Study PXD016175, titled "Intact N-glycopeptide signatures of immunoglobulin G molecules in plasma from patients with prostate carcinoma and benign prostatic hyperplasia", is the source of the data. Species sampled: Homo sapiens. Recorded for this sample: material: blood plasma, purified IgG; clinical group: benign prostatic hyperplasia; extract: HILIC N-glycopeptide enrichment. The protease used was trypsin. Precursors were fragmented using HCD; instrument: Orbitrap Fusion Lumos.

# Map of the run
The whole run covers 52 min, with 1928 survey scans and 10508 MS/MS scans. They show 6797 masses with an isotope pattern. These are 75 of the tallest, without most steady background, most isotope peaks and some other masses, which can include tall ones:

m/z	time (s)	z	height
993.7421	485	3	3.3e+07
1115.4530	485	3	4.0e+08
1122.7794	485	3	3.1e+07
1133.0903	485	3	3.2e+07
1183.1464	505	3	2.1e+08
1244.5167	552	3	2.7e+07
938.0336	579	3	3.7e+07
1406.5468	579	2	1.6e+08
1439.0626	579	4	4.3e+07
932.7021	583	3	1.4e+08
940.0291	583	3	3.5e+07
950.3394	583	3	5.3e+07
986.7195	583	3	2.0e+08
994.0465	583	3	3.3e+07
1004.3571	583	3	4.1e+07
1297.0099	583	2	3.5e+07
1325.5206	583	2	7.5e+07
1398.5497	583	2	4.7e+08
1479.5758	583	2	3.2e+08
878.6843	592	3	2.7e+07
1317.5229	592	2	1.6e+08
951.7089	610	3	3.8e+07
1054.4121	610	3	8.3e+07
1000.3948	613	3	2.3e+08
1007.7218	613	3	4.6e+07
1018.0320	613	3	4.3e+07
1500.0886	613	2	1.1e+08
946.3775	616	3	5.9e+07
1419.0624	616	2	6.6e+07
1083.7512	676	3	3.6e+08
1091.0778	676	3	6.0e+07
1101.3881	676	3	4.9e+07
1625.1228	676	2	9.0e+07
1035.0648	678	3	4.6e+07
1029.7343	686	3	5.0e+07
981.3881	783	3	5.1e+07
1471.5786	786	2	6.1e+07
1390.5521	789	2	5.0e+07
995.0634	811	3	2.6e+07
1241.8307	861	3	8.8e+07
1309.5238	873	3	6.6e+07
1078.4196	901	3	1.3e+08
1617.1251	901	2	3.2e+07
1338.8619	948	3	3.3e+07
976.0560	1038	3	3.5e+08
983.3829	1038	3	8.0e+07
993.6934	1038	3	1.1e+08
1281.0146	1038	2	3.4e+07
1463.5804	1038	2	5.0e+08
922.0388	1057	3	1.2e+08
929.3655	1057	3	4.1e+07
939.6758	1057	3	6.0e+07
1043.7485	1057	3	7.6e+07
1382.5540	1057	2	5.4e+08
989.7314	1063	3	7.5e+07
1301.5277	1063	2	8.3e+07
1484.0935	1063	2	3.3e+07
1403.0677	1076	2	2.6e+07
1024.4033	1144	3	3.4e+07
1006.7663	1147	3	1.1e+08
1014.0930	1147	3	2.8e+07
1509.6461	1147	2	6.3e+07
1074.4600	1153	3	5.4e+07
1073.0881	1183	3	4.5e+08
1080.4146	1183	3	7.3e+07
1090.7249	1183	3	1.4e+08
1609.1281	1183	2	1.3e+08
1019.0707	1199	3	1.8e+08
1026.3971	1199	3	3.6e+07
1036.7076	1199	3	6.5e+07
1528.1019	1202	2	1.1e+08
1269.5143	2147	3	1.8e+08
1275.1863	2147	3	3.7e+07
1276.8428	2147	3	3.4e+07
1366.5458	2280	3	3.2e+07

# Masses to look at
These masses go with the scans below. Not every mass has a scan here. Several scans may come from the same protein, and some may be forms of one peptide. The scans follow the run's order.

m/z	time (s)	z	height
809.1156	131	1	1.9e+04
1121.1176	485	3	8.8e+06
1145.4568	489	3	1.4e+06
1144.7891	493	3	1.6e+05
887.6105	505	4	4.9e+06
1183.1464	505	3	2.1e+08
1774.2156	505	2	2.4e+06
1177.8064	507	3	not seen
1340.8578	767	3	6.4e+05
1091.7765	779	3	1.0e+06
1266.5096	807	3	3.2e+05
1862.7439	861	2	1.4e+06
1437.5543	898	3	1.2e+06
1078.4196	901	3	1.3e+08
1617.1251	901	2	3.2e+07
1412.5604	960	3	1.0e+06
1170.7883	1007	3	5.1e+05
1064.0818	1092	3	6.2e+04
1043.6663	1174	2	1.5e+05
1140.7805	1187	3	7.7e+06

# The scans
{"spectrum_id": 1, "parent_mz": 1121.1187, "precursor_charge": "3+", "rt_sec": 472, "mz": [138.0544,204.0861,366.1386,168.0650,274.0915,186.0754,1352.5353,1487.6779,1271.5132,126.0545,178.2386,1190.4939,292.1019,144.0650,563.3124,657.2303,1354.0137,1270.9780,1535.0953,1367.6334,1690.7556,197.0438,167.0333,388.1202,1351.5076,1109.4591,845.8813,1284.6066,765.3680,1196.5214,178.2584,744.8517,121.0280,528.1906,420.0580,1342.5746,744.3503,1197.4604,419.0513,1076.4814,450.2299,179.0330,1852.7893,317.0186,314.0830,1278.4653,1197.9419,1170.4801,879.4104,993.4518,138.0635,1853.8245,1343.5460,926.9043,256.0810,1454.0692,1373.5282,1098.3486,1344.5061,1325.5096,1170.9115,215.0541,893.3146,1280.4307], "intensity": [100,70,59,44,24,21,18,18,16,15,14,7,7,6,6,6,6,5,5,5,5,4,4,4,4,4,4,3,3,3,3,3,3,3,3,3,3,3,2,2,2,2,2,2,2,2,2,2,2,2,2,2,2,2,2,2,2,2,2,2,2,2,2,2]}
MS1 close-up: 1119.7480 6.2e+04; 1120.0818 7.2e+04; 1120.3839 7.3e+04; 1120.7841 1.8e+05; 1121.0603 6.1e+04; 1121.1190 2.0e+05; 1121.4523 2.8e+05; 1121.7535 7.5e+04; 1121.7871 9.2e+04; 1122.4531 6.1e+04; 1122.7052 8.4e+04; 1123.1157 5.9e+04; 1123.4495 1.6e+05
Fragment annotation:
* 450.2299 = y4
* 563.3124 = y5
* 765.3680 = y7
* 879.4104 = y8
* 993.4518 = y9
* 138.0544 = HexNAc fragment oxonium
* 144.0650 = HexNAc fragment oxonium
* 168.0650 = HexNAc-2H2O oxonium
* 186.0754 = HexNAc-H2O oxonium
* 204.0861 = HexNAc oxonium
* 274.0915 = NeuAc-H2O oxonium
* 292.1019 = NeuAc oxonium
* 366.1386 = HexHexNAc oxonium
* 528.1906 = Hex2HexNAc oxonium
* 657.2303 = HexHexNAcNeuAc oxonium
* 744.3503 = Y1 2+
* 845.8813 = Y2 2+
* 926.9043 = Y3 2+
* 1284.6066 = Y0
* 1487.6779 = Y1
* 1690.7556 = Y2
* 744.8517 = Y1 2+ isotope
Best hit: YKN(HexNAc4Hex6NeuAc1)NSDISSTR picked at isotope +1
ID confidence: 0.90

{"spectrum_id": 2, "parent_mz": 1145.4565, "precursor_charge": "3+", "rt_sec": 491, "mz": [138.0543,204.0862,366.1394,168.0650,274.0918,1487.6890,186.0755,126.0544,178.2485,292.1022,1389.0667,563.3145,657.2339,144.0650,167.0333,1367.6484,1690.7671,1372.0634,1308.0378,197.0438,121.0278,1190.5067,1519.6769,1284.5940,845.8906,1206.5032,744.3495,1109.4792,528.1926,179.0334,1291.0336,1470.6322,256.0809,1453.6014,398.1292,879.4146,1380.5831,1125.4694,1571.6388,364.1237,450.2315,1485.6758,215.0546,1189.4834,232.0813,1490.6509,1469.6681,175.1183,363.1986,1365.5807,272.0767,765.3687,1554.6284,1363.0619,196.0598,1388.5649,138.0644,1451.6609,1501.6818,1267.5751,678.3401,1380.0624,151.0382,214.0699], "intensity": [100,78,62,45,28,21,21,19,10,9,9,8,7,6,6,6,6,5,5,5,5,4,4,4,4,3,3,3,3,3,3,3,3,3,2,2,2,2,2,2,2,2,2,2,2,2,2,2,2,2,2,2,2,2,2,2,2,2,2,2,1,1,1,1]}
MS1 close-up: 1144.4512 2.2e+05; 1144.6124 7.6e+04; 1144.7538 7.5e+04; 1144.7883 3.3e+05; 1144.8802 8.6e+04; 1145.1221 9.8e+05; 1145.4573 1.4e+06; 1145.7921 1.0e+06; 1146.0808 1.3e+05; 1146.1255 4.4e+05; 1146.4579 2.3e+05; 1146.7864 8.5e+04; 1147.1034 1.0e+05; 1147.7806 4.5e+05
Fragment annotation:
* 175.1183 = y1
* 363.1986 = y3
* 450.2315 = y4
* 563.3145 = y5
* 678.3401 = y6
* 765.3687 = y7
* 879.4146 = y8
* 138.0543 = HexNAc fragment oxonium
* 144.0650 = HexNAc fragment oxonium
* 168.0650 = HexNAc-2H2O oxonium
* 186.0755 = HexNAc-H2O oxonium
* 204.0862 = HexNAc oxonium
* 366.1394 = HexHexNAc oxonium
* 528.1926 = Hex2HexNAc oxonium
* 744.3495 = Y1 2+
* 845.8906 = Y2 2+
* 1487.6890 = Y1
* 1690.7671 = Y2
Best hit: YKNNSDISSTR with an N-glycan of about 2150 Da, composition not settled
ID confidence: 0.90

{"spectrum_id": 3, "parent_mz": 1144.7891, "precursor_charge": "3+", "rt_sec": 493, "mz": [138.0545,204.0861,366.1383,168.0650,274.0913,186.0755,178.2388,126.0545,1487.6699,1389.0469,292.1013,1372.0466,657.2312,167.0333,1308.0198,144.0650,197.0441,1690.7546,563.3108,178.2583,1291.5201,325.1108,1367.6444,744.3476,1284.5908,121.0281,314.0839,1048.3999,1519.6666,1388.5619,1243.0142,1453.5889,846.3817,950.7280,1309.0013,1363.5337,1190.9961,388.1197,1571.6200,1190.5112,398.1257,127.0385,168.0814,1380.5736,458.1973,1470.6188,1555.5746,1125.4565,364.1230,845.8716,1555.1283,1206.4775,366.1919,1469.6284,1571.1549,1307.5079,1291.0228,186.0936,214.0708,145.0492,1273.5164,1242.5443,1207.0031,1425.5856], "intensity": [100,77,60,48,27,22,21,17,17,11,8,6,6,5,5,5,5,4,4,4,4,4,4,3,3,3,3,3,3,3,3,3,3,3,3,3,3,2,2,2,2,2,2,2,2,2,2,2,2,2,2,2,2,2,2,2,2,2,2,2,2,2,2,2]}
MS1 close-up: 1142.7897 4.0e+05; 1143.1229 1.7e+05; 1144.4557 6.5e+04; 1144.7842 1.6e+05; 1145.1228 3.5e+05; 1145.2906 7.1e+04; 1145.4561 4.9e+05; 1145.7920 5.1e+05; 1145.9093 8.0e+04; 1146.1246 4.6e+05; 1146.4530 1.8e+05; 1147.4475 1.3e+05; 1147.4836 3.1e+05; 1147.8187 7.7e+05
Fragment annotation: no assignments
Best hit: not identified

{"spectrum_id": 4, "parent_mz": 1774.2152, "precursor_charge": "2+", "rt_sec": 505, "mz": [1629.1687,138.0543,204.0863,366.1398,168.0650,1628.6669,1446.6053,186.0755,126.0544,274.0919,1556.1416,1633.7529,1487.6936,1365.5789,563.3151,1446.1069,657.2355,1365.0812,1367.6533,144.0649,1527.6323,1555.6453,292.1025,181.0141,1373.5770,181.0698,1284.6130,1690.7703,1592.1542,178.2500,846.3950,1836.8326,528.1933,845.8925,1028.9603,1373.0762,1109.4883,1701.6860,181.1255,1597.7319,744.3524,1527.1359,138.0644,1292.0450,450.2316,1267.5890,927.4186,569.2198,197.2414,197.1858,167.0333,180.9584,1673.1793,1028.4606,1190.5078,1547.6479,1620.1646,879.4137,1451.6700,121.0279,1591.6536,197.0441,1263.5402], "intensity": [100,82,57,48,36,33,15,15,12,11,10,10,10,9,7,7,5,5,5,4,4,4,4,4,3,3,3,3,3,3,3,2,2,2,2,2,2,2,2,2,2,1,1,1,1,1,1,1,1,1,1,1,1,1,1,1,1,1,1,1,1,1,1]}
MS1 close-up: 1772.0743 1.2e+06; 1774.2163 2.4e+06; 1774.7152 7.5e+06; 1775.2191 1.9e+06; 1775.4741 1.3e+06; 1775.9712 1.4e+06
Fragment annotation:
* 450.2316 = y4
* 563.3151 = y5
* 879.4137 = y8
* 138.0543 = HexNAc fragment oxonium
* 144.0649 = HexNAc fragment oxonium
* 168.0650 = HexNAc-2H2O oxonium
* 186.0755 = HexNAc-H2O oxonium
* 204.0863 = HexNAc oxonium
* 274.0919 = NeuAc-H2O oxonium
* 292.1025 = NeuAc oxonium
* 366.1398 = HexHexNAc oxonium
* 528.1933 = Hex2HexNAc oxonium
* 657.2355 = HexHexNAcNeuAc oxonium
* 744.3524 = Y1 2+
* 845.8925 = Y2 2+
* 1284.6130 = Y0
* 1487.6936 = Y1
* 1633.7529 = Y1+Fuc
* 1690.7703 = Y2
* 1836.8326 = Y2+Fuc
* 846.3950 = Y2 2+ isotope
Best hit: YKN(HexNAc5Hex5Fuc1NeuAc1)NSDISSTR
ID confidence: 0.90

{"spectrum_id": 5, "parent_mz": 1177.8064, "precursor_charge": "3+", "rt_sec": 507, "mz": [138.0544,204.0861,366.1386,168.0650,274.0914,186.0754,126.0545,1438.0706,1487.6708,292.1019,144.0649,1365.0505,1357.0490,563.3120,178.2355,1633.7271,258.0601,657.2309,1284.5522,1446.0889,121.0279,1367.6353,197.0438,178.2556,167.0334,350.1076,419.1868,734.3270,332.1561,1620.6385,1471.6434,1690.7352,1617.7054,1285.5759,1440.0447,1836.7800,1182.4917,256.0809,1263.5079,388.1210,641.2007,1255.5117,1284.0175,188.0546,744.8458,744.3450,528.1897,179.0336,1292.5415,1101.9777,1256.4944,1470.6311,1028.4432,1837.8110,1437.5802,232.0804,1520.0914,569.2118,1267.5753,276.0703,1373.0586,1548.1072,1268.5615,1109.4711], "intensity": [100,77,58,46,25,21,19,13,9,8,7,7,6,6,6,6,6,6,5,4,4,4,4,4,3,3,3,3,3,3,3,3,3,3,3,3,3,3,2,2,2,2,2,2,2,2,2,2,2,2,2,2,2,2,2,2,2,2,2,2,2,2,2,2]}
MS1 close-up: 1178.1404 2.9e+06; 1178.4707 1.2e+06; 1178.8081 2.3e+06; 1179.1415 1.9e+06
Fragment annotation: no assignments
Best hit: no reliable match

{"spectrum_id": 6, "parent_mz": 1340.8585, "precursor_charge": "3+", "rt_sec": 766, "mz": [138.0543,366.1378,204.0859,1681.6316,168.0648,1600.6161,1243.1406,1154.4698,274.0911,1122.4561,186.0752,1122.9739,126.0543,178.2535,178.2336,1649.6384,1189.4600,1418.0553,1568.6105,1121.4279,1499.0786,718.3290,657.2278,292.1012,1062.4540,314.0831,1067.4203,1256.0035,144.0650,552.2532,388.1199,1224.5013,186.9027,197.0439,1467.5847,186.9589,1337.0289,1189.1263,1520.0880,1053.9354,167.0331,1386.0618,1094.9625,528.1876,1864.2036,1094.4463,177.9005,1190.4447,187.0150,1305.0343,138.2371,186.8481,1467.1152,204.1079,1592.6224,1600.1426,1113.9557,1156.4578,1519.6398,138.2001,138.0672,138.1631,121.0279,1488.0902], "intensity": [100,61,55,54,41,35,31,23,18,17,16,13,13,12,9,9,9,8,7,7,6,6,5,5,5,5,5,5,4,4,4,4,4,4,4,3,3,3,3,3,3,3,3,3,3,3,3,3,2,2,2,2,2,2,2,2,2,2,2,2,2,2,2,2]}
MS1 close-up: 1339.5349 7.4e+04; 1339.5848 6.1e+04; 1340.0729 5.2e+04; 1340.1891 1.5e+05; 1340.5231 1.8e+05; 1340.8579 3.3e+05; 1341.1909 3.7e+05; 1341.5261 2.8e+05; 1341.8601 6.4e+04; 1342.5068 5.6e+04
Fragment annotation: no assignments
Best hit: none found

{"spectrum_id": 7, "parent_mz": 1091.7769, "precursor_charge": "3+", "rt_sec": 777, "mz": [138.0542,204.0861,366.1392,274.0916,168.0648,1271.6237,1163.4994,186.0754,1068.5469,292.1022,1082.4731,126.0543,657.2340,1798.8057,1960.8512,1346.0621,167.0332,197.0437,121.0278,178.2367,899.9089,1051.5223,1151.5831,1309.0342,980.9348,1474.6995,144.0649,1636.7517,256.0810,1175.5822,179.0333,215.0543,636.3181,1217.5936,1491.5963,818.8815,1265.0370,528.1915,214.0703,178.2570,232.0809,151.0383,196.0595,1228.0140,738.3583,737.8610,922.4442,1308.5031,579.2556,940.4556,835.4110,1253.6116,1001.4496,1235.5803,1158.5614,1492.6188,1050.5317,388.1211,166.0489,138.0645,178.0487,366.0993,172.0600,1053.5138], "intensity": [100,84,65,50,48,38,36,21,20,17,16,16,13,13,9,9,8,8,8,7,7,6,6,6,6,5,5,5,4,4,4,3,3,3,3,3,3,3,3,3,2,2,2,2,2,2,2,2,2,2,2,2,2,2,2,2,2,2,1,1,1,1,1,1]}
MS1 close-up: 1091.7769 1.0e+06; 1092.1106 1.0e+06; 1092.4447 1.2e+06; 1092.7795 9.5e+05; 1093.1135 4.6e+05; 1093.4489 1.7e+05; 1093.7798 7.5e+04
Fragment annotation:
* 579.2556 = y5
* 940.4556 = y8
* 835.4110 = b7
* 922.4442 = b8
* 138.0542 = HexNAc fragment oxonium
* 144.0649 = HexNAc fragment oxonium
* 168.0648 = HexNAc-2H2O oxonium
* 186.0754 = HexNAc-H2O oxonium
* 204.0861 = HexNAc oxonium
* 274.0916 = NeuAc-H2O oxonium
* 292.1022 = NeuAc oxonium
* 366.1392 = HexHexNAc oxonium
* 528.1915 = Hex2HexNAc oxonium
* 636.3181 = Y1 2+
* 657.2340 = HexHexNAcNeuAc oxonium
* 737.8610 = Y2 2+
* 818.8815 = Y3 2+
* 899.9089 = Y4 2+
* 980.9348 = Y5 2+
* 1068.5469 = Y0
* 1271.6237 = Y1
* 1474.6995 = Y2
* 1636.7517 = Y3
* 1798.8057 = Y4
* 1960.8512 = Y5
* 738.3583 = Y2 2+ isotope
Best hit: KTLFC(cam)N(HexNAc4Hex5NeuAc2)ASK
ID confidence: 0.90

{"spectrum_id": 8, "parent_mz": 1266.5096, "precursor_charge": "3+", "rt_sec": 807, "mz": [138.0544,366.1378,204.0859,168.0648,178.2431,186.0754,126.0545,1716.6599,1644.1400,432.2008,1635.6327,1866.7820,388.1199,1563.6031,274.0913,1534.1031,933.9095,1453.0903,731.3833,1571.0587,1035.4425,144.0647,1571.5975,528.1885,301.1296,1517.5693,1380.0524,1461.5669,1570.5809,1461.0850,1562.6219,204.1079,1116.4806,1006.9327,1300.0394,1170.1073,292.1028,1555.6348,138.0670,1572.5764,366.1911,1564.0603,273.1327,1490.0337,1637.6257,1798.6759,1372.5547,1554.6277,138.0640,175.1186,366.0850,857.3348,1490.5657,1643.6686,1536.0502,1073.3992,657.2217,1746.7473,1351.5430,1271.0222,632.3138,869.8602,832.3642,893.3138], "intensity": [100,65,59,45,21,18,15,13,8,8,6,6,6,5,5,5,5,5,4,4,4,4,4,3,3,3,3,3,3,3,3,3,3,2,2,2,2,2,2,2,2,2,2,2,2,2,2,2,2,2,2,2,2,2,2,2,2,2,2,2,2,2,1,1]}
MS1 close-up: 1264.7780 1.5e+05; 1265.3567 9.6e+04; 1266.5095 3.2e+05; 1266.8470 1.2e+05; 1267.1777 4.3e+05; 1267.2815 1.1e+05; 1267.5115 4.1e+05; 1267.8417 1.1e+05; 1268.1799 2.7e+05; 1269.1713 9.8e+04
Fragment annotation:
* 175.1186 = y1
* 432.2008 = y3
* 632.3138 = y5
* 731.3833 = y6
* 366.1911 = y6 2+
* 301.1296 = b2
* 273.1327 = a2
* 138.0544 = HexNAc fragment oxonium
* 144.0647 = HexNAc fragment oxonium
* 168.0648 = HexNAc-2H2O oxonium
* 186.0754 = HexNAc-H2O oxonium
* 204.0859 = HexNAc oxonium
* 366.1378 = HexHexNAc oxonium
* 528.1885 = Hex2HexNAc oxonium
* 832.3642 = Y0 2+
* 933.9095 = Y1 2+
* 1006.9327 = Y1+Fuc 2+
* 1035.4425 = Y2 2+
Best hit: HYTNSSQDVTVPC(cam)R with an N-glycan of about 2134 Da, composition not settled
ID confidence: 0.90

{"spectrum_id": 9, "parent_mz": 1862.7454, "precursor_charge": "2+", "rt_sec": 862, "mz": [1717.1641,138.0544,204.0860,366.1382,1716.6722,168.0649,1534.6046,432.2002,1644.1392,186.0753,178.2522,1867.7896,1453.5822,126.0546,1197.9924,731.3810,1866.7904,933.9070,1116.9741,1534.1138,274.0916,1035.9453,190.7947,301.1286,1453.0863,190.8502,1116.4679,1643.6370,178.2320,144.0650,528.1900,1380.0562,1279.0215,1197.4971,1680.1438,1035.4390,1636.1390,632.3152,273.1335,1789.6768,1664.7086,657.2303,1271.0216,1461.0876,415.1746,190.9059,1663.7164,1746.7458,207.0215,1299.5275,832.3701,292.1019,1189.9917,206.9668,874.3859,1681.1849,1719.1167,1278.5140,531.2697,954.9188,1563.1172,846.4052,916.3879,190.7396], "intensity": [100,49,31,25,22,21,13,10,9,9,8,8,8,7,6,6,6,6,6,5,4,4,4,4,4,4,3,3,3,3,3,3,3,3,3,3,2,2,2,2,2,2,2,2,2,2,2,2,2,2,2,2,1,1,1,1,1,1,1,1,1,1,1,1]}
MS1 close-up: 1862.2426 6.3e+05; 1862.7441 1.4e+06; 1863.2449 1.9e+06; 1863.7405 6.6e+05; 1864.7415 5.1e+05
Fragment annotation:
* 432.2002 = y3
* 531.2697 = y4
* 632.3152 = y5
* 731.3810 = y6
* 846.4052 = y7
* 301.1286 = b2
* 415.1746 = y3-NH3
* 1116.4679 = b10-NH3
* 273.1335 = a2
* 138.0544 = HexNAc fragment oxonium
* 144.0650 = HexNAc fragment oxonium
* 168.0649 = HexNAc-2H2O oxonium
* 186.0753 = HexNAc-H2O oxonium
* 204.0860 = HexNAc oxonium
* 366.1382 = HexHexNAc oxonium
* 528.1900 = Hex2HexNAc oxonium
* 832.3701 = Y0 2+
* 933.9070 = Y1 2+
* 1035.4390 = Y2 2+
* 1197.4971 = Y4 2+
* 1278.5140 = Y5 2+
* 1663.7164 = Y0
* 1035.9453 = Y2 2+ isotope
* 1197.9924 = Y4 2+ isotope
* 1279.0215 = Y5 2+ isotope
* 1664.7086 = Y0 isotope
Best hit: HYTNSSQDVTVPC(cam)R plus an N-glycan near 2061 Da; its composition is open
ID confidence: 0.90

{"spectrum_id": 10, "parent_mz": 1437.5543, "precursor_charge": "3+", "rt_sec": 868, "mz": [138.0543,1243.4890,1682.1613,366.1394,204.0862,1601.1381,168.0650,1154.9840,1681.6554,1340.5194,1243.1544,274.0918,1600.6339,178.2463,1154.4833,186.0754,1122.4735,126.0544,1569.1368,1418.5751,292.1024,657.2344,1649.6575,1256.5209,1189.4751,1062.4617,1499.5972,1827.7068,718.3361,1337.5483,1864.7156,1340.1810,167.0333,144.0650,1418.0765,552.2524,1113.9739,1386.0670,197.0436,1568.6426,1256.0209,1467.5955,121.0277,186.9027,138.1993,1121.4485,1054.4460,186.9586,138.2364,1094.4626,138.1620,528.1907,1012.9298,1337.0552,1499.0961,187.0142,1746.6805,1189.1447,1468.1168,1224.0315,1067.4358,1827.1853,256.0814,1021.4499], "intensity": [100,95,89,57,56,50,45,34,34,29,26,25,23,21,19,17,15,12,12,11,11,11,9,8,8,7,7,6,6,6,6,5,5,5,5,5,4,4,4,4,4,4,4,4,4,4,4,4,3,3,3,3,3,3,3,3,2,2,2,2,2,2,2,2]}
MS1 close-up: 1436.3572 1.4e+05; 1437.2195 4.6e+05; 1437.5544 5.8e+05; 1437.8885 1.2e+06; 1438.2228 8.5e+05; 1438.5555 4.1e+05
Fragment annotation: no assignments
Best hit: unassigned

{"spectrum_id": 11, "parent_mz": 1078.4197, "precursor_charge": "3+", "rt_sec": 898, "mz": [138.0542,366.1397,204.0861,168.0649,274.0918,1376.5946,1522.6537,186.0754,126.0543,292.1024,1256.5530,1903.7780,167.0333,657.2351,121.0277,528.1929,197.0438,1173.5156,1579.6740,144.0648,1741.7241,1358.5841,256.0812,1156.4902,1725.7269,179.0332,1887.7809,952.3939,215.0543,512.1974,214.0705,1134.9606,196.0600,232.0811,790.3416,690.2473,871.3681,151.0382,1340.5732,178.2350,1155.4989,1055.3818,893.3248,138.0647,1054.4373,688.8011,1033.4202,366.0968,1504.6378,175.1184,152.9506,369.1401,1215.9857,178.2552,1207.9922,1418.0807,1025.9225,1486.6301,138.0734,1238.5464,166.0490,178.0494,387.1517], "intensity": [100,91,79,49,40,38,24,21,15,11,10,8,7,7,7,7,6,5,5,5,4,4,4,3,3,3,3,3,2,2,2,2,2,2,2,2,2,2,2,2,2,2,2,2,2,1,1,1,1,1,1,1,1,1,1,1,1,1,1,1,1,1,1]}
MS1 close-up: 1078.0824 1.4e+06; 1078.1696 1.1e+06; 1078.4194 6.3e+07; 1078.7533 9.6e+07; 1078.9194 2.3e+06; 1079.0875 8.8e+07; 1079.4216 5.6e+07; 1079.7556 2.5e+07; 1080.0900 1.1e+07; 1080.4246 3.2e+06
Fragment annotation:
* 175.1184 = y1
* 387.1517 = b3
* 369.1401 = b3-H2O
* 138.0542 = HexNAc fragment oxonium
* 144.0648 = HexNAc fragment oxonium
* 168.0649 = HexNAc-2H2O oxonium
* 186.0754 = HexNAc-H2O oxonium
* 204.0861 = HexNAc oxonium
* 274.0918 = NeuAc-H2O oxonium
* 292.1024 = NeuAc oxonium
* 366.1397 = HexHexNAc oxonium
* 512.1974 = HexHexNAcFuc oxonium
* 528.1929 = Hex2HexNAc oxonium
* 657.2351 = HexHexNAcNeuAc oxonium
* 688.8011 = Y1 2+
* 790.3416 = Y2 2+
* 871.3681 = Y3 2+
* 952.3939 = Y4 2+
* 1033.4202 = Y5 2+
* 1173.5156 = Y0
* 1376.5946 = Y1
* 1522.6537 = Y1+Fuc
* 1579.6740 = Y2
* 1725.7269 = Y2+Fuc
* 1741.7241 = Y3
* 1903.7780 = Y4
Best hit: EEQYN(HexNAc4Hex5Fuc1NeuAc1)STFR
ID confidence: 0.90

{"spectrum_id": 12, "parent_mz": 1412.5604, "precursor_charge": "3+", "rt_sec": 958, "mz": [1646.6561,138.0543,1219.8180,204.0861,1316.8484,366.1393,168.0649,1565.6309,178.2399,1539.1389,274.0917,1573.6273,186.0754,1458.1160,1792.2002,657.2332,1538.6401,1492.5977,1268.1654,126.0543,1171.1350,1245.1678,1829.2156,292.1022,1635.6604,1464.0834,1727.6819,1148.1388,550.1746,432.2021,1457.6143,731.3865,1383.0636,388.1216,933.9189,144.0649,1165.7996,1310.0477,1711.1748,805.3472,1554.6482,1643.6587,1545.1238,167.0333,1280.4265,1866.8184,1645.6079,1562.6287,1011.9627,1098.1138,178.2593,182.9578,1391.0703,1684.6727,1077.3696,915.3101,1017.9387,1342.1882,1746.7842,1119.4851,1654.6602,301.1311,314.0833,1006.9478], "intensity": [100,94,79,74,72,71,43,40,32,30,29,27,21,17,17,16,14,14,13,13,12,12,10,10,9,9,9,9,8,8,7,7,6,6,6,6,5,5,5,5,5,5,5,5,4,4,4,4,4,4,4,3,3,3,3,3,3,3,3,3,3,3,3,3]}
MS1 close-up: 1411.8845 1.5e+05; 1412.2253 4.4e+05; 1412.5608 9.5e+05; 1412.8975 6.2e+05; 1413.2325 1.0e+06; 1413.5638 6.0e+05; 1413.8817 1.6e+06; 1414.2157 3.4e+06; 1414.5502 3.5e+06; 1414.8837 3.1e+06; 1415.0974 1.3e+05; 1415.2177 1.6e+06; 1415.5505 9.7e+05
Fragment annotation:
* 432.2021 = y3
* 731.3865 = y6
* 301.1311 = b2
* 138.0543 = HexNAc fragment oxonium
* 144.0649 = HexNAc fragment oxonium
* 168.0649 = HexNAc-2H2O oxonium
* 186.0754 = HexNAc-H2O oxonium
* 204.0861 = HexNAc oxonium
* 274.0917 = NeuAc-H2O oxonium
* 292.1022 = NeuAc oxonium
* 366.1393 = HexHexNAc oxonium
* 657.2332 = HexHexNAcNeuAc oxonium
* 933.9189 = Y1 2+
* 1006.9478 = Y1+Fuc 2+
* 1866.8184 = Y1
Best hit: HYTNSSQDVTVPC(cam)R, glycosylated (about 2571 Da of glycan, composition uncertain), taking the precursor as the M+1 isotope peak
ID confidence: 0.90

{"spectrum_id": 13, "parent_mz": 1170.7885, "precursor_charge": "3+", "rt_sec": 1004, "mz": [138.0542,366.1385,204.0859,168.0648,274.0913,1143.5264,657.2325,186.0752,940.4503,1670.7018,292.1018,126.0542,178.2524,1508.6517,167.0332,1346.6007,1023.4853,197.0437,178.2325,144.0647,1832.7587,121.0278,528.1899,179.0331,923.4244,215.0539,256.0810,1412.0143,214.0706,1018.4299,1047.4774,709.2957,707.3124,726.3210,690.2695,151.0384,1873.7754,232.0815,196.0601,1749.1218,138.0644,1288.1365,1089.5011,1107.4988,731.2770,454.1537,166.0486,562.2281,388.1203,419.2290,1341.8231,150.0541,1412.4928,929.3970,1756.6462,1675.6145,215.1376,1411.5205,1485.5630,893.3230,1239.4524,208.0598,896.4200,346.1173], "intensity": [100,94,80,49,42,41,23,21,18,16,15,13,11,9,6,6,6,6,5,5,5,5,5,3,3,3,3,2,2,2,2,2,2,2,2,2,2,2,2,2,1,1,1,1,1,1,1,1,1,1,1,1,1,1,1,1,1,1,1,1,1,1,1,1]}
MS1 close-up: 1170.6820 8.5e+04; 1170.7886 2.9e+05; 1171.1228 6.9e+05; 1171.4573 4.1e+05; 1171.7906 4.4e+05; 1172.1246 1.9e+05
Fragment annotation:
* 419.2290 = y4
* 726.3210 = y6
* 215.1376 = b2
* 707.3124 = b6
* 562.2281 = y5-NH3
* 709.2957 = y6-NH3
* 138.0542 = HexNAc fragment oxonium
* 144.0647 = HexNAc fragment oxonium
* 168.0648 = HexNAc-2H2O oxonium
* 186.0752 = HexNAc-H2O oxonium
* 204.0859 = HexNAc oxonium
* 274.0913 = NeuAc-H2O oxonium
* 292.1018 = NeuAc oxonium
* 366.1385 = HexHexNAc oxonium
* 528.1899 = Hex2HexNAc oxonium
* 657.2325 = HexHexNAcNeuAc oxonium
* 940.4503 = Y0
* 1143.5264 = Y1
* 1346.6007 = Y2
* 1508.6517 = Y3
* 1670.7018 = Y4
* 1832.7587 = Y5
* 346.1173 = internal C(cam)NA
Best hit: TLFC(cam)N(HexNAc5Hex6NeuAc2)ASK
ID confidence: 0.90

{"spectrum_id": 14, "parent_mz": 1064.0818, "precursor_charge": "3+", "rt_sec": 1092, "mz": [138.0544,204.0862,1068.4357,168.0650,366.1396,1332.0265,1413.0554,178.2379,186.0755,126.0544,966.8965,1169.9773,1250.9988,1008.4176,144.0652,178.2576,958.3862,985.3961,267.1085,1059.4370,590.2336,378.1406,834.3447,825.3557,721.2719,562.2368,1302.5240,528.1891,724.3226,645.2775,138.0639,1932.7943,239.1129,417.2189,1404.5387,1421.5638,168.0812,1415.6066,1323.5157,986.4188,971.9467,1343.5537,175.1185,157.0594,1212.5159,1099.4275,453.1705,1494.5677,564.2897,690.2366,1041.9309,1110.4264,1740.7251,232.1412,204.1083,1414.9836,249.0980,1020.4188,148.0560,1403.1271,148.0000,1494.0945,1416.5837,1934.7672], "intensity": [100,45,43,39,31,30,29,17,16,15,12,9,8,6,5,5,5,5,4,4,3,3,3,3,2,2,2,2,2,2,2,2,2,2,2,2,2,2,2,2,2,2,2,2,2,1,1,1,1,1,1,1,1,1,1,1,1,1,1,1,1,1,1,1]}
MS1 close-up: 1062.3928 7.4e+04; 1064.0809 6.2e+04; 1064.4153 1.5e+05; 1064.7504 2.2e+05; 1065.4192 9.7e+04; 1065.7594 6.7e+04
Fragment annotation:
* 175.1185 = y1
* 232.1412 = y2
* 417.2189 = y4
* 564.2897 = y5
* 724.3226 = y6
* 825.3557 = y7
* 985.3961 = y8
* 1099.4275 = y9
* 1212.5159 = y10
* 1343.5537 = y11
* 267.1085 = b2
* 453.1705 = b4
* 590.2336 = b5
* 721.2719 = b6
* 834.3447 = b7
* 249.0980 = b2-H2O
* 378.1406 = b3-H2O
* 239.1129 = a2
* 562.2368 = a5
* 138.0544 = HexNAc fragment oxonium
* 144.0652 = HexNAc fragment oxonium
* 168.0650 = HexNAc-2H2O oxonium
* 186.0755 = HexNAc-H2O oxonium
* 204.0862 = HexNAc oxonium
* 366.1396 = HexHexNAc oxonium
* 528.1891 = Hex2HexNAc oxonium
* 966.8965 = Y0 2+
* 1068.4357 = Y1 2+
* 1169.9773 = Y2 2+
* 1250.9988 = Y3 2+
* 1332.0265 = Y4 2+
* 1413.0554 = Y5 2+
* 1932.7943 = Y0
Best hit: HEEGHMLN(HexNAc3Hex4)C(cam)TC(cam)FGQGR
ID confidence: 0.90

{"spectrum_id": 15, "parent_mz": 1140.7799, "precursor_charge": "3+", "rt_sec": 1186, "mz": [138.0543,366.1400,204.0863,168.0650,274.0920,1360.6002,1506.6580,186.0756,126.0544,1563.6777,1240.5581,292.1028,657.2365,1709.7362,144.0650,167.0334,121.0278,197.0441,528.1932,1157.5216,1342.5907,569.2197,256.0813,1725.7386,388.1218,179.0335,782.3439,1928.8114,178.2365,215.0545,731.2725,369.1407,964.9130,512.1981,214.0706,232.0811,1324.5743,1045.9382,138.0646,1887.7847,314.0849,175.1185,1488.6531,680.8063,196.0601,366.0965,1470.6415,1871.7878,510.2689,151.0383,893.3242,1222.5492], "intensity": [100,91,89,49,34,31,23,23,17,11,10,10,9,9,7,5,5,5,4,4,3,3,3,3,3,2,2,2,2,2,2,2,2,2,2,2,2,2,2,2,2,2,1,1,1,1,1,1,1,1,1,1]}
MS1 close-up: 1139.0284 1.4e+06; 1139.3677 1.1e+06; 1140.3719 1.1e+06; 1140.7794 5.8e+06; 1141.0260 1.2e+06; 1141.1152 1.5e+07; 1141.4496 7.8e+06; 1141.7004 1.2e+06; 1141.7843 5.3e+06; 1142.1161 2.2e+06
Fragment annotation:
* 175.1185 = y1
* 510.2689 = y4
* 369.1407 = b3-H2O
* 138.0543 = HexNAc fragment oxonium
* 144.0650 = HexNAc fragment oxonium
* 168.0650 = HexNAc-2H2O oxonium
* 186.0756 = HexNAc-H2O oxonium
* 204.0863 = HexNAc oxonium
* 274.0920 = NeuAc-H2O oxonium
* 292.1028 = NeuAc oxonium
* 366.1400 = HexHexNAc oxonium
* 512.1981 = HexHexNAcFuc oxonium
* 528.1932 = Hex2HexNAc oxonium
* 657.2365 = HexHexNAcNeuAc oxonium
* 680.8063 = Y1 2+
* 782.3439 = Y2 2+
* 1157.5216 = Y0
* 1360.6002 = Y1
* 1506.6580 = Y1+Fuc
* 1563.6777 = Y2
* 1709.7362 = Y2+Fuc
* 1725.7386 = Y3
* 1887.7847 = Y4
Best hit: EEQFN(HexNAc5Hex5Fuc1NeuAc1)STFR
ID confidence: 0.90

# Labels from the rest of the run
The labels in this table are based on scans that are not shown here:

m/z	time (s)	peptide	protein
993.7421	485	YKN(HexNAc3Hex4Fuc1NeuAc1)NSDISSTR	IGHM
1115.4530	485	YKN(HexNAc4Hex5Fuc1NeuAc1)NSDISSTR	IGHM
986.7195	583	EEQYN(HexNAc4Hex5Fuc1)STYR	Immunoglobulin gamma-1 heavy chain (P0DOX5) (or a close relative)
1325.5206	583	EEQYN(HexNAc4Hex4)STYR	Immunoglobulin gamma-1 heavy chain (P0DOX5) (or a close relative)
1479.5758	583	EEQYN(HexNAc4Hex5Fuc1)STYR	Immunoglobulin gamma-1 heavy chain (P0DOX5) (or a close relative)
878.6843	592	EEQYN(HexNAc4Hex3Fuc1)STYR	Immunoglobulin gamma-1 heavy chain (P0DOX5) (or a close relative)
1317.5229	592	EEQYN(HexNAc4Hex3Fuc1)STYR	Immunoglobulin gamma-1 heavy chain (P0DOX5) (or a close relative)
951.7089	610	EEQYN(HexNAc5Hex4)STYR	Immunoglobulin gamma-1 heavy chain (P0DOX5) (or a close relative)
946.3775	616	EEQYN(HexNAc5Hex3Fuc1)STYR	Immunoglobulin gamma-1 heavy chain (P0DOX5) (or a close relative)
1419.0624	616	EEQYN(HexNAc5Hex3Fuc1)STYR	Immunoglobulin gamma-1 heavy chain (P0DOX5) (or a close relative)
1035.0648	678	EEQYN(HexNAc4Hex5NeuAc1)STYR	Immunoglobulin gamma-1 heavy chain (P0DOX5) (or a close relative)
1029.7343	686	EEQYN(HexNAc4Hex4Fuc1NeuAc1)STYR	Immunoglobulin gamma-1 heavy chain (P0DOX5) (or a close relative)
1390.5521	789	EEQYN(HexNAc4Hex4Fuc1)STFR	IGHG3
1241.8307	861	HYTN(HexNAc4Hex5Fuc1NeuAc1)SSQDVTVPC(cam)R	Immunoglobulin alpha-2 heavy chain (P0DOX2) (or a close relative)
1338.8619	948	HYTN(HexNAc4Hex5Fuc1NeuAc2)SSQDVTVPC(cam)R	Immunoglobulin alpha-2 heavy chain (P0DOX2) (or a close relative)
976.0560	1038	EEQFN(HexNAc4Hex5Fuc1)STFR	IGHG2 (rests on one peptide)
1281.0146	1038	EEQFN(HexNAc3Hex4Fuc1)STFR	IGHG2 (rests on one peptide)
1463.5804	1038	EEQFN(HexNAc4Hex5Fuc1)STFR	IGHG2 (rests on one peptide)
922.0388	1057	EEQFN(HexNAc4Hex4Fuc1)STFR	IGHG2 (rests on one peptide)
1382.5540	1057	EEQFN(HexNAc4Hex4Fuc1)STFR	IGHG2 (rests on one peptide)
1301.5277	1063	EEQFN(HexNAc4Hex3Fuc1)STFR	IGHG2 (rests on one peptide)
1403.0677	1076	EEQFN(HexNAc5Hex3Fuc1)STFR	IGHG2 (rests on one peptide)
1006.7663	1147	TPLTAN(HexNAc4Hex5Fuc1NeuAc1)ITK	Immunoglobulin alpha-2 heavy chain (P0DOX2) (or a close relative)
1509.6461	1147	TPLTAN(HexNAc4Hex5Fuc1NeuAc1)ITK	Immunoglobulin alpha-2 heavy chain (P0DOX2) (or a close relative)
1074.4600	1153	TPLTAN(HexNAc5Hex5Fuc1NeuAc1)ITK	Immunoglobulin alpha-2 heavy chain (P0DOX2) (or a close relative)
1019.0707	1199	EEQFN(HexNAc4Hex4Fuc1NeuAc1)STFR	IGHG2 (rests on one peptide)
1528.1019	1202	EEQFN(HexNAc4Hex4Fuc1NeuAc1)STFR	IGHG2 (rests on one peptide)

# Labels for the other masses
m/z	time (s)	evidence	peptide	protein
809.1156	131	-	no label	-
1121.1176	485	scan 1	YKN(HexNAc4Hex6NeuAc1)NSDISSTR picked at isotope +1	IGHM
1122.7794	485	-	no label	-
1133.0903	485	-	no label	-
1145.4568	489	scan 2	YKNNSDISSTR carrying about 2150 Da of N-glycan of unsettled composition	IGHM
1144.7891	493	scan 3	no label	-
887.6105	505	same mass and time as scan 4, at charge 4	YKN(HexNAc5Hex5Fuc1NeuAc1)NSDISSTR	IGHM
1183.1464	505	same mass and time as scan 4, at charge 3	YKN(HexNAc5Hex5Fuc1NeuAc1)NSDISSTR	IGHM
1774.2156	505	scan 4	YKN(HexNAc5Hex5Fuc1NeuAc1)NSDISSTR	IGHM
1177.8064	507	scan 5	no label	-
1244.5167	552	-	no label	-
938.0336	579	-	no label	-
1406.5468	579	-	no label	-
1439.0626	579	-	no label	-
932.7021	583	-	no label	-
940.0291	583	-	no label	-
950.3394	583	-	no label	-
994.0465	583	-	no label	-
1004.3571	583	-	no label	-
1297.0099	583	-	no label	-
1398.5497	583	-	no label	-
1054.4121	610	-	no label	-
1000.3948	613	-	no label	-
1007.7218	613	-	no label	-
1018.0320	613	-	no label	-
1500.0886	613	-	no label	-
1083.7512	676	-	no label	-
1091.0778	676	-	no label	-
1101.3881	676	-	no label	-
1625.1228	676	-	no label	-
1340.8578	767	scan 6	no label	-
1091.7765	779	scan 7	KTLFC(cam)N(HexNAc4Hex5NeuAc2)ASK	C4BPB
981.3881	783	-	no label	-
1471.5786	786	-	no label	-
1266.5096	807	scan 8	HYTNSSQDVTVPC(cam)R, glycosylated (about 2134 Da of glycan, composition uncertain)	Immunoglobulin alpha-2 heavy chain (P0DOX2) (or a close relative)
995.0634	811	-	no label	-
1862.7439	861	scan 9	HYTNSSQDVTVPC(cam)R plus an N-glycan near 2061 Da; its composition is open	Immunoglobulin alpha-2 heavy chain (P0DOX2) (or a close relative)
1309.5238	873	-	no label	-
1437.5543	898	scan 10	no label	-
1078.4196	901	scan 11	EEQYN(HexNAc4Hex5Fuc1NeuAc1)STFR	IGHG3
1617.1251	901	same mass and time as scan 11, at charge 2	EEQYN(HexNAc4Hex5Fuc1NeuAc1)STFR	IGHG3
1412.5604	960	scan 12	HYTNSSQDVTVPC(cam)R with an N-glycan of about 2571 Da, composition not settled, taking the precursor as the M+1 isotope peak	Immunoglobulin alpha-2 heavy chain (P0DOX2) (or a close relative)
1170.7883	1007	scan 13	TLFC(cam)N(HexNAc5Hex6NeuAc2)ASK	C4BPB
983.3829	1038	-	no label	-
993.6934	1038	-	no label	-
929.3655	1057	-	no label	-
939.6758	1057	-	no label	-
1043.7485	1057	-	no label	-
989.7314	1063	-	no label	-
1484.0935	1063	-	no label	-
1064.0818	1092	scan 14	HEEGHMLN(HexNAc3Hex4)C(cam)TC(cam)FGQGR	FN1
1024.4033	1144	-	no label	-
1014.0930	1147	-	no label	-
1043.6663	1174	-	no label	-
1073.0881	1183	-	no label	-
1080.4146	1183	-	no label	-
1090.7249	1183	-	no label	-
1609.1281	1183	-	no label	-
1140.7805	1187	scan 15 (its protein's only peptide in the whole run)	EEQFN(HexNAc5Hex5Fuc1NeuAc1)STFR	IGHG2 (rests on one peptide)
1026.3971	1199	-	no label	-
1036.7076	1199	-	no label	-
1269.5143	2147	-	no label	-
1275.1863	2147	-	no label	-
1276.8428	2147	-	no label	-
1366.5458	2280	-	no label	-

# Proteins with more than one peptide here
- Scans 7 and 13: 2 peptides of C4b-binding protein beta chain (C4BPB, P20851). These scans cover residues 59-67 of its 252 residues.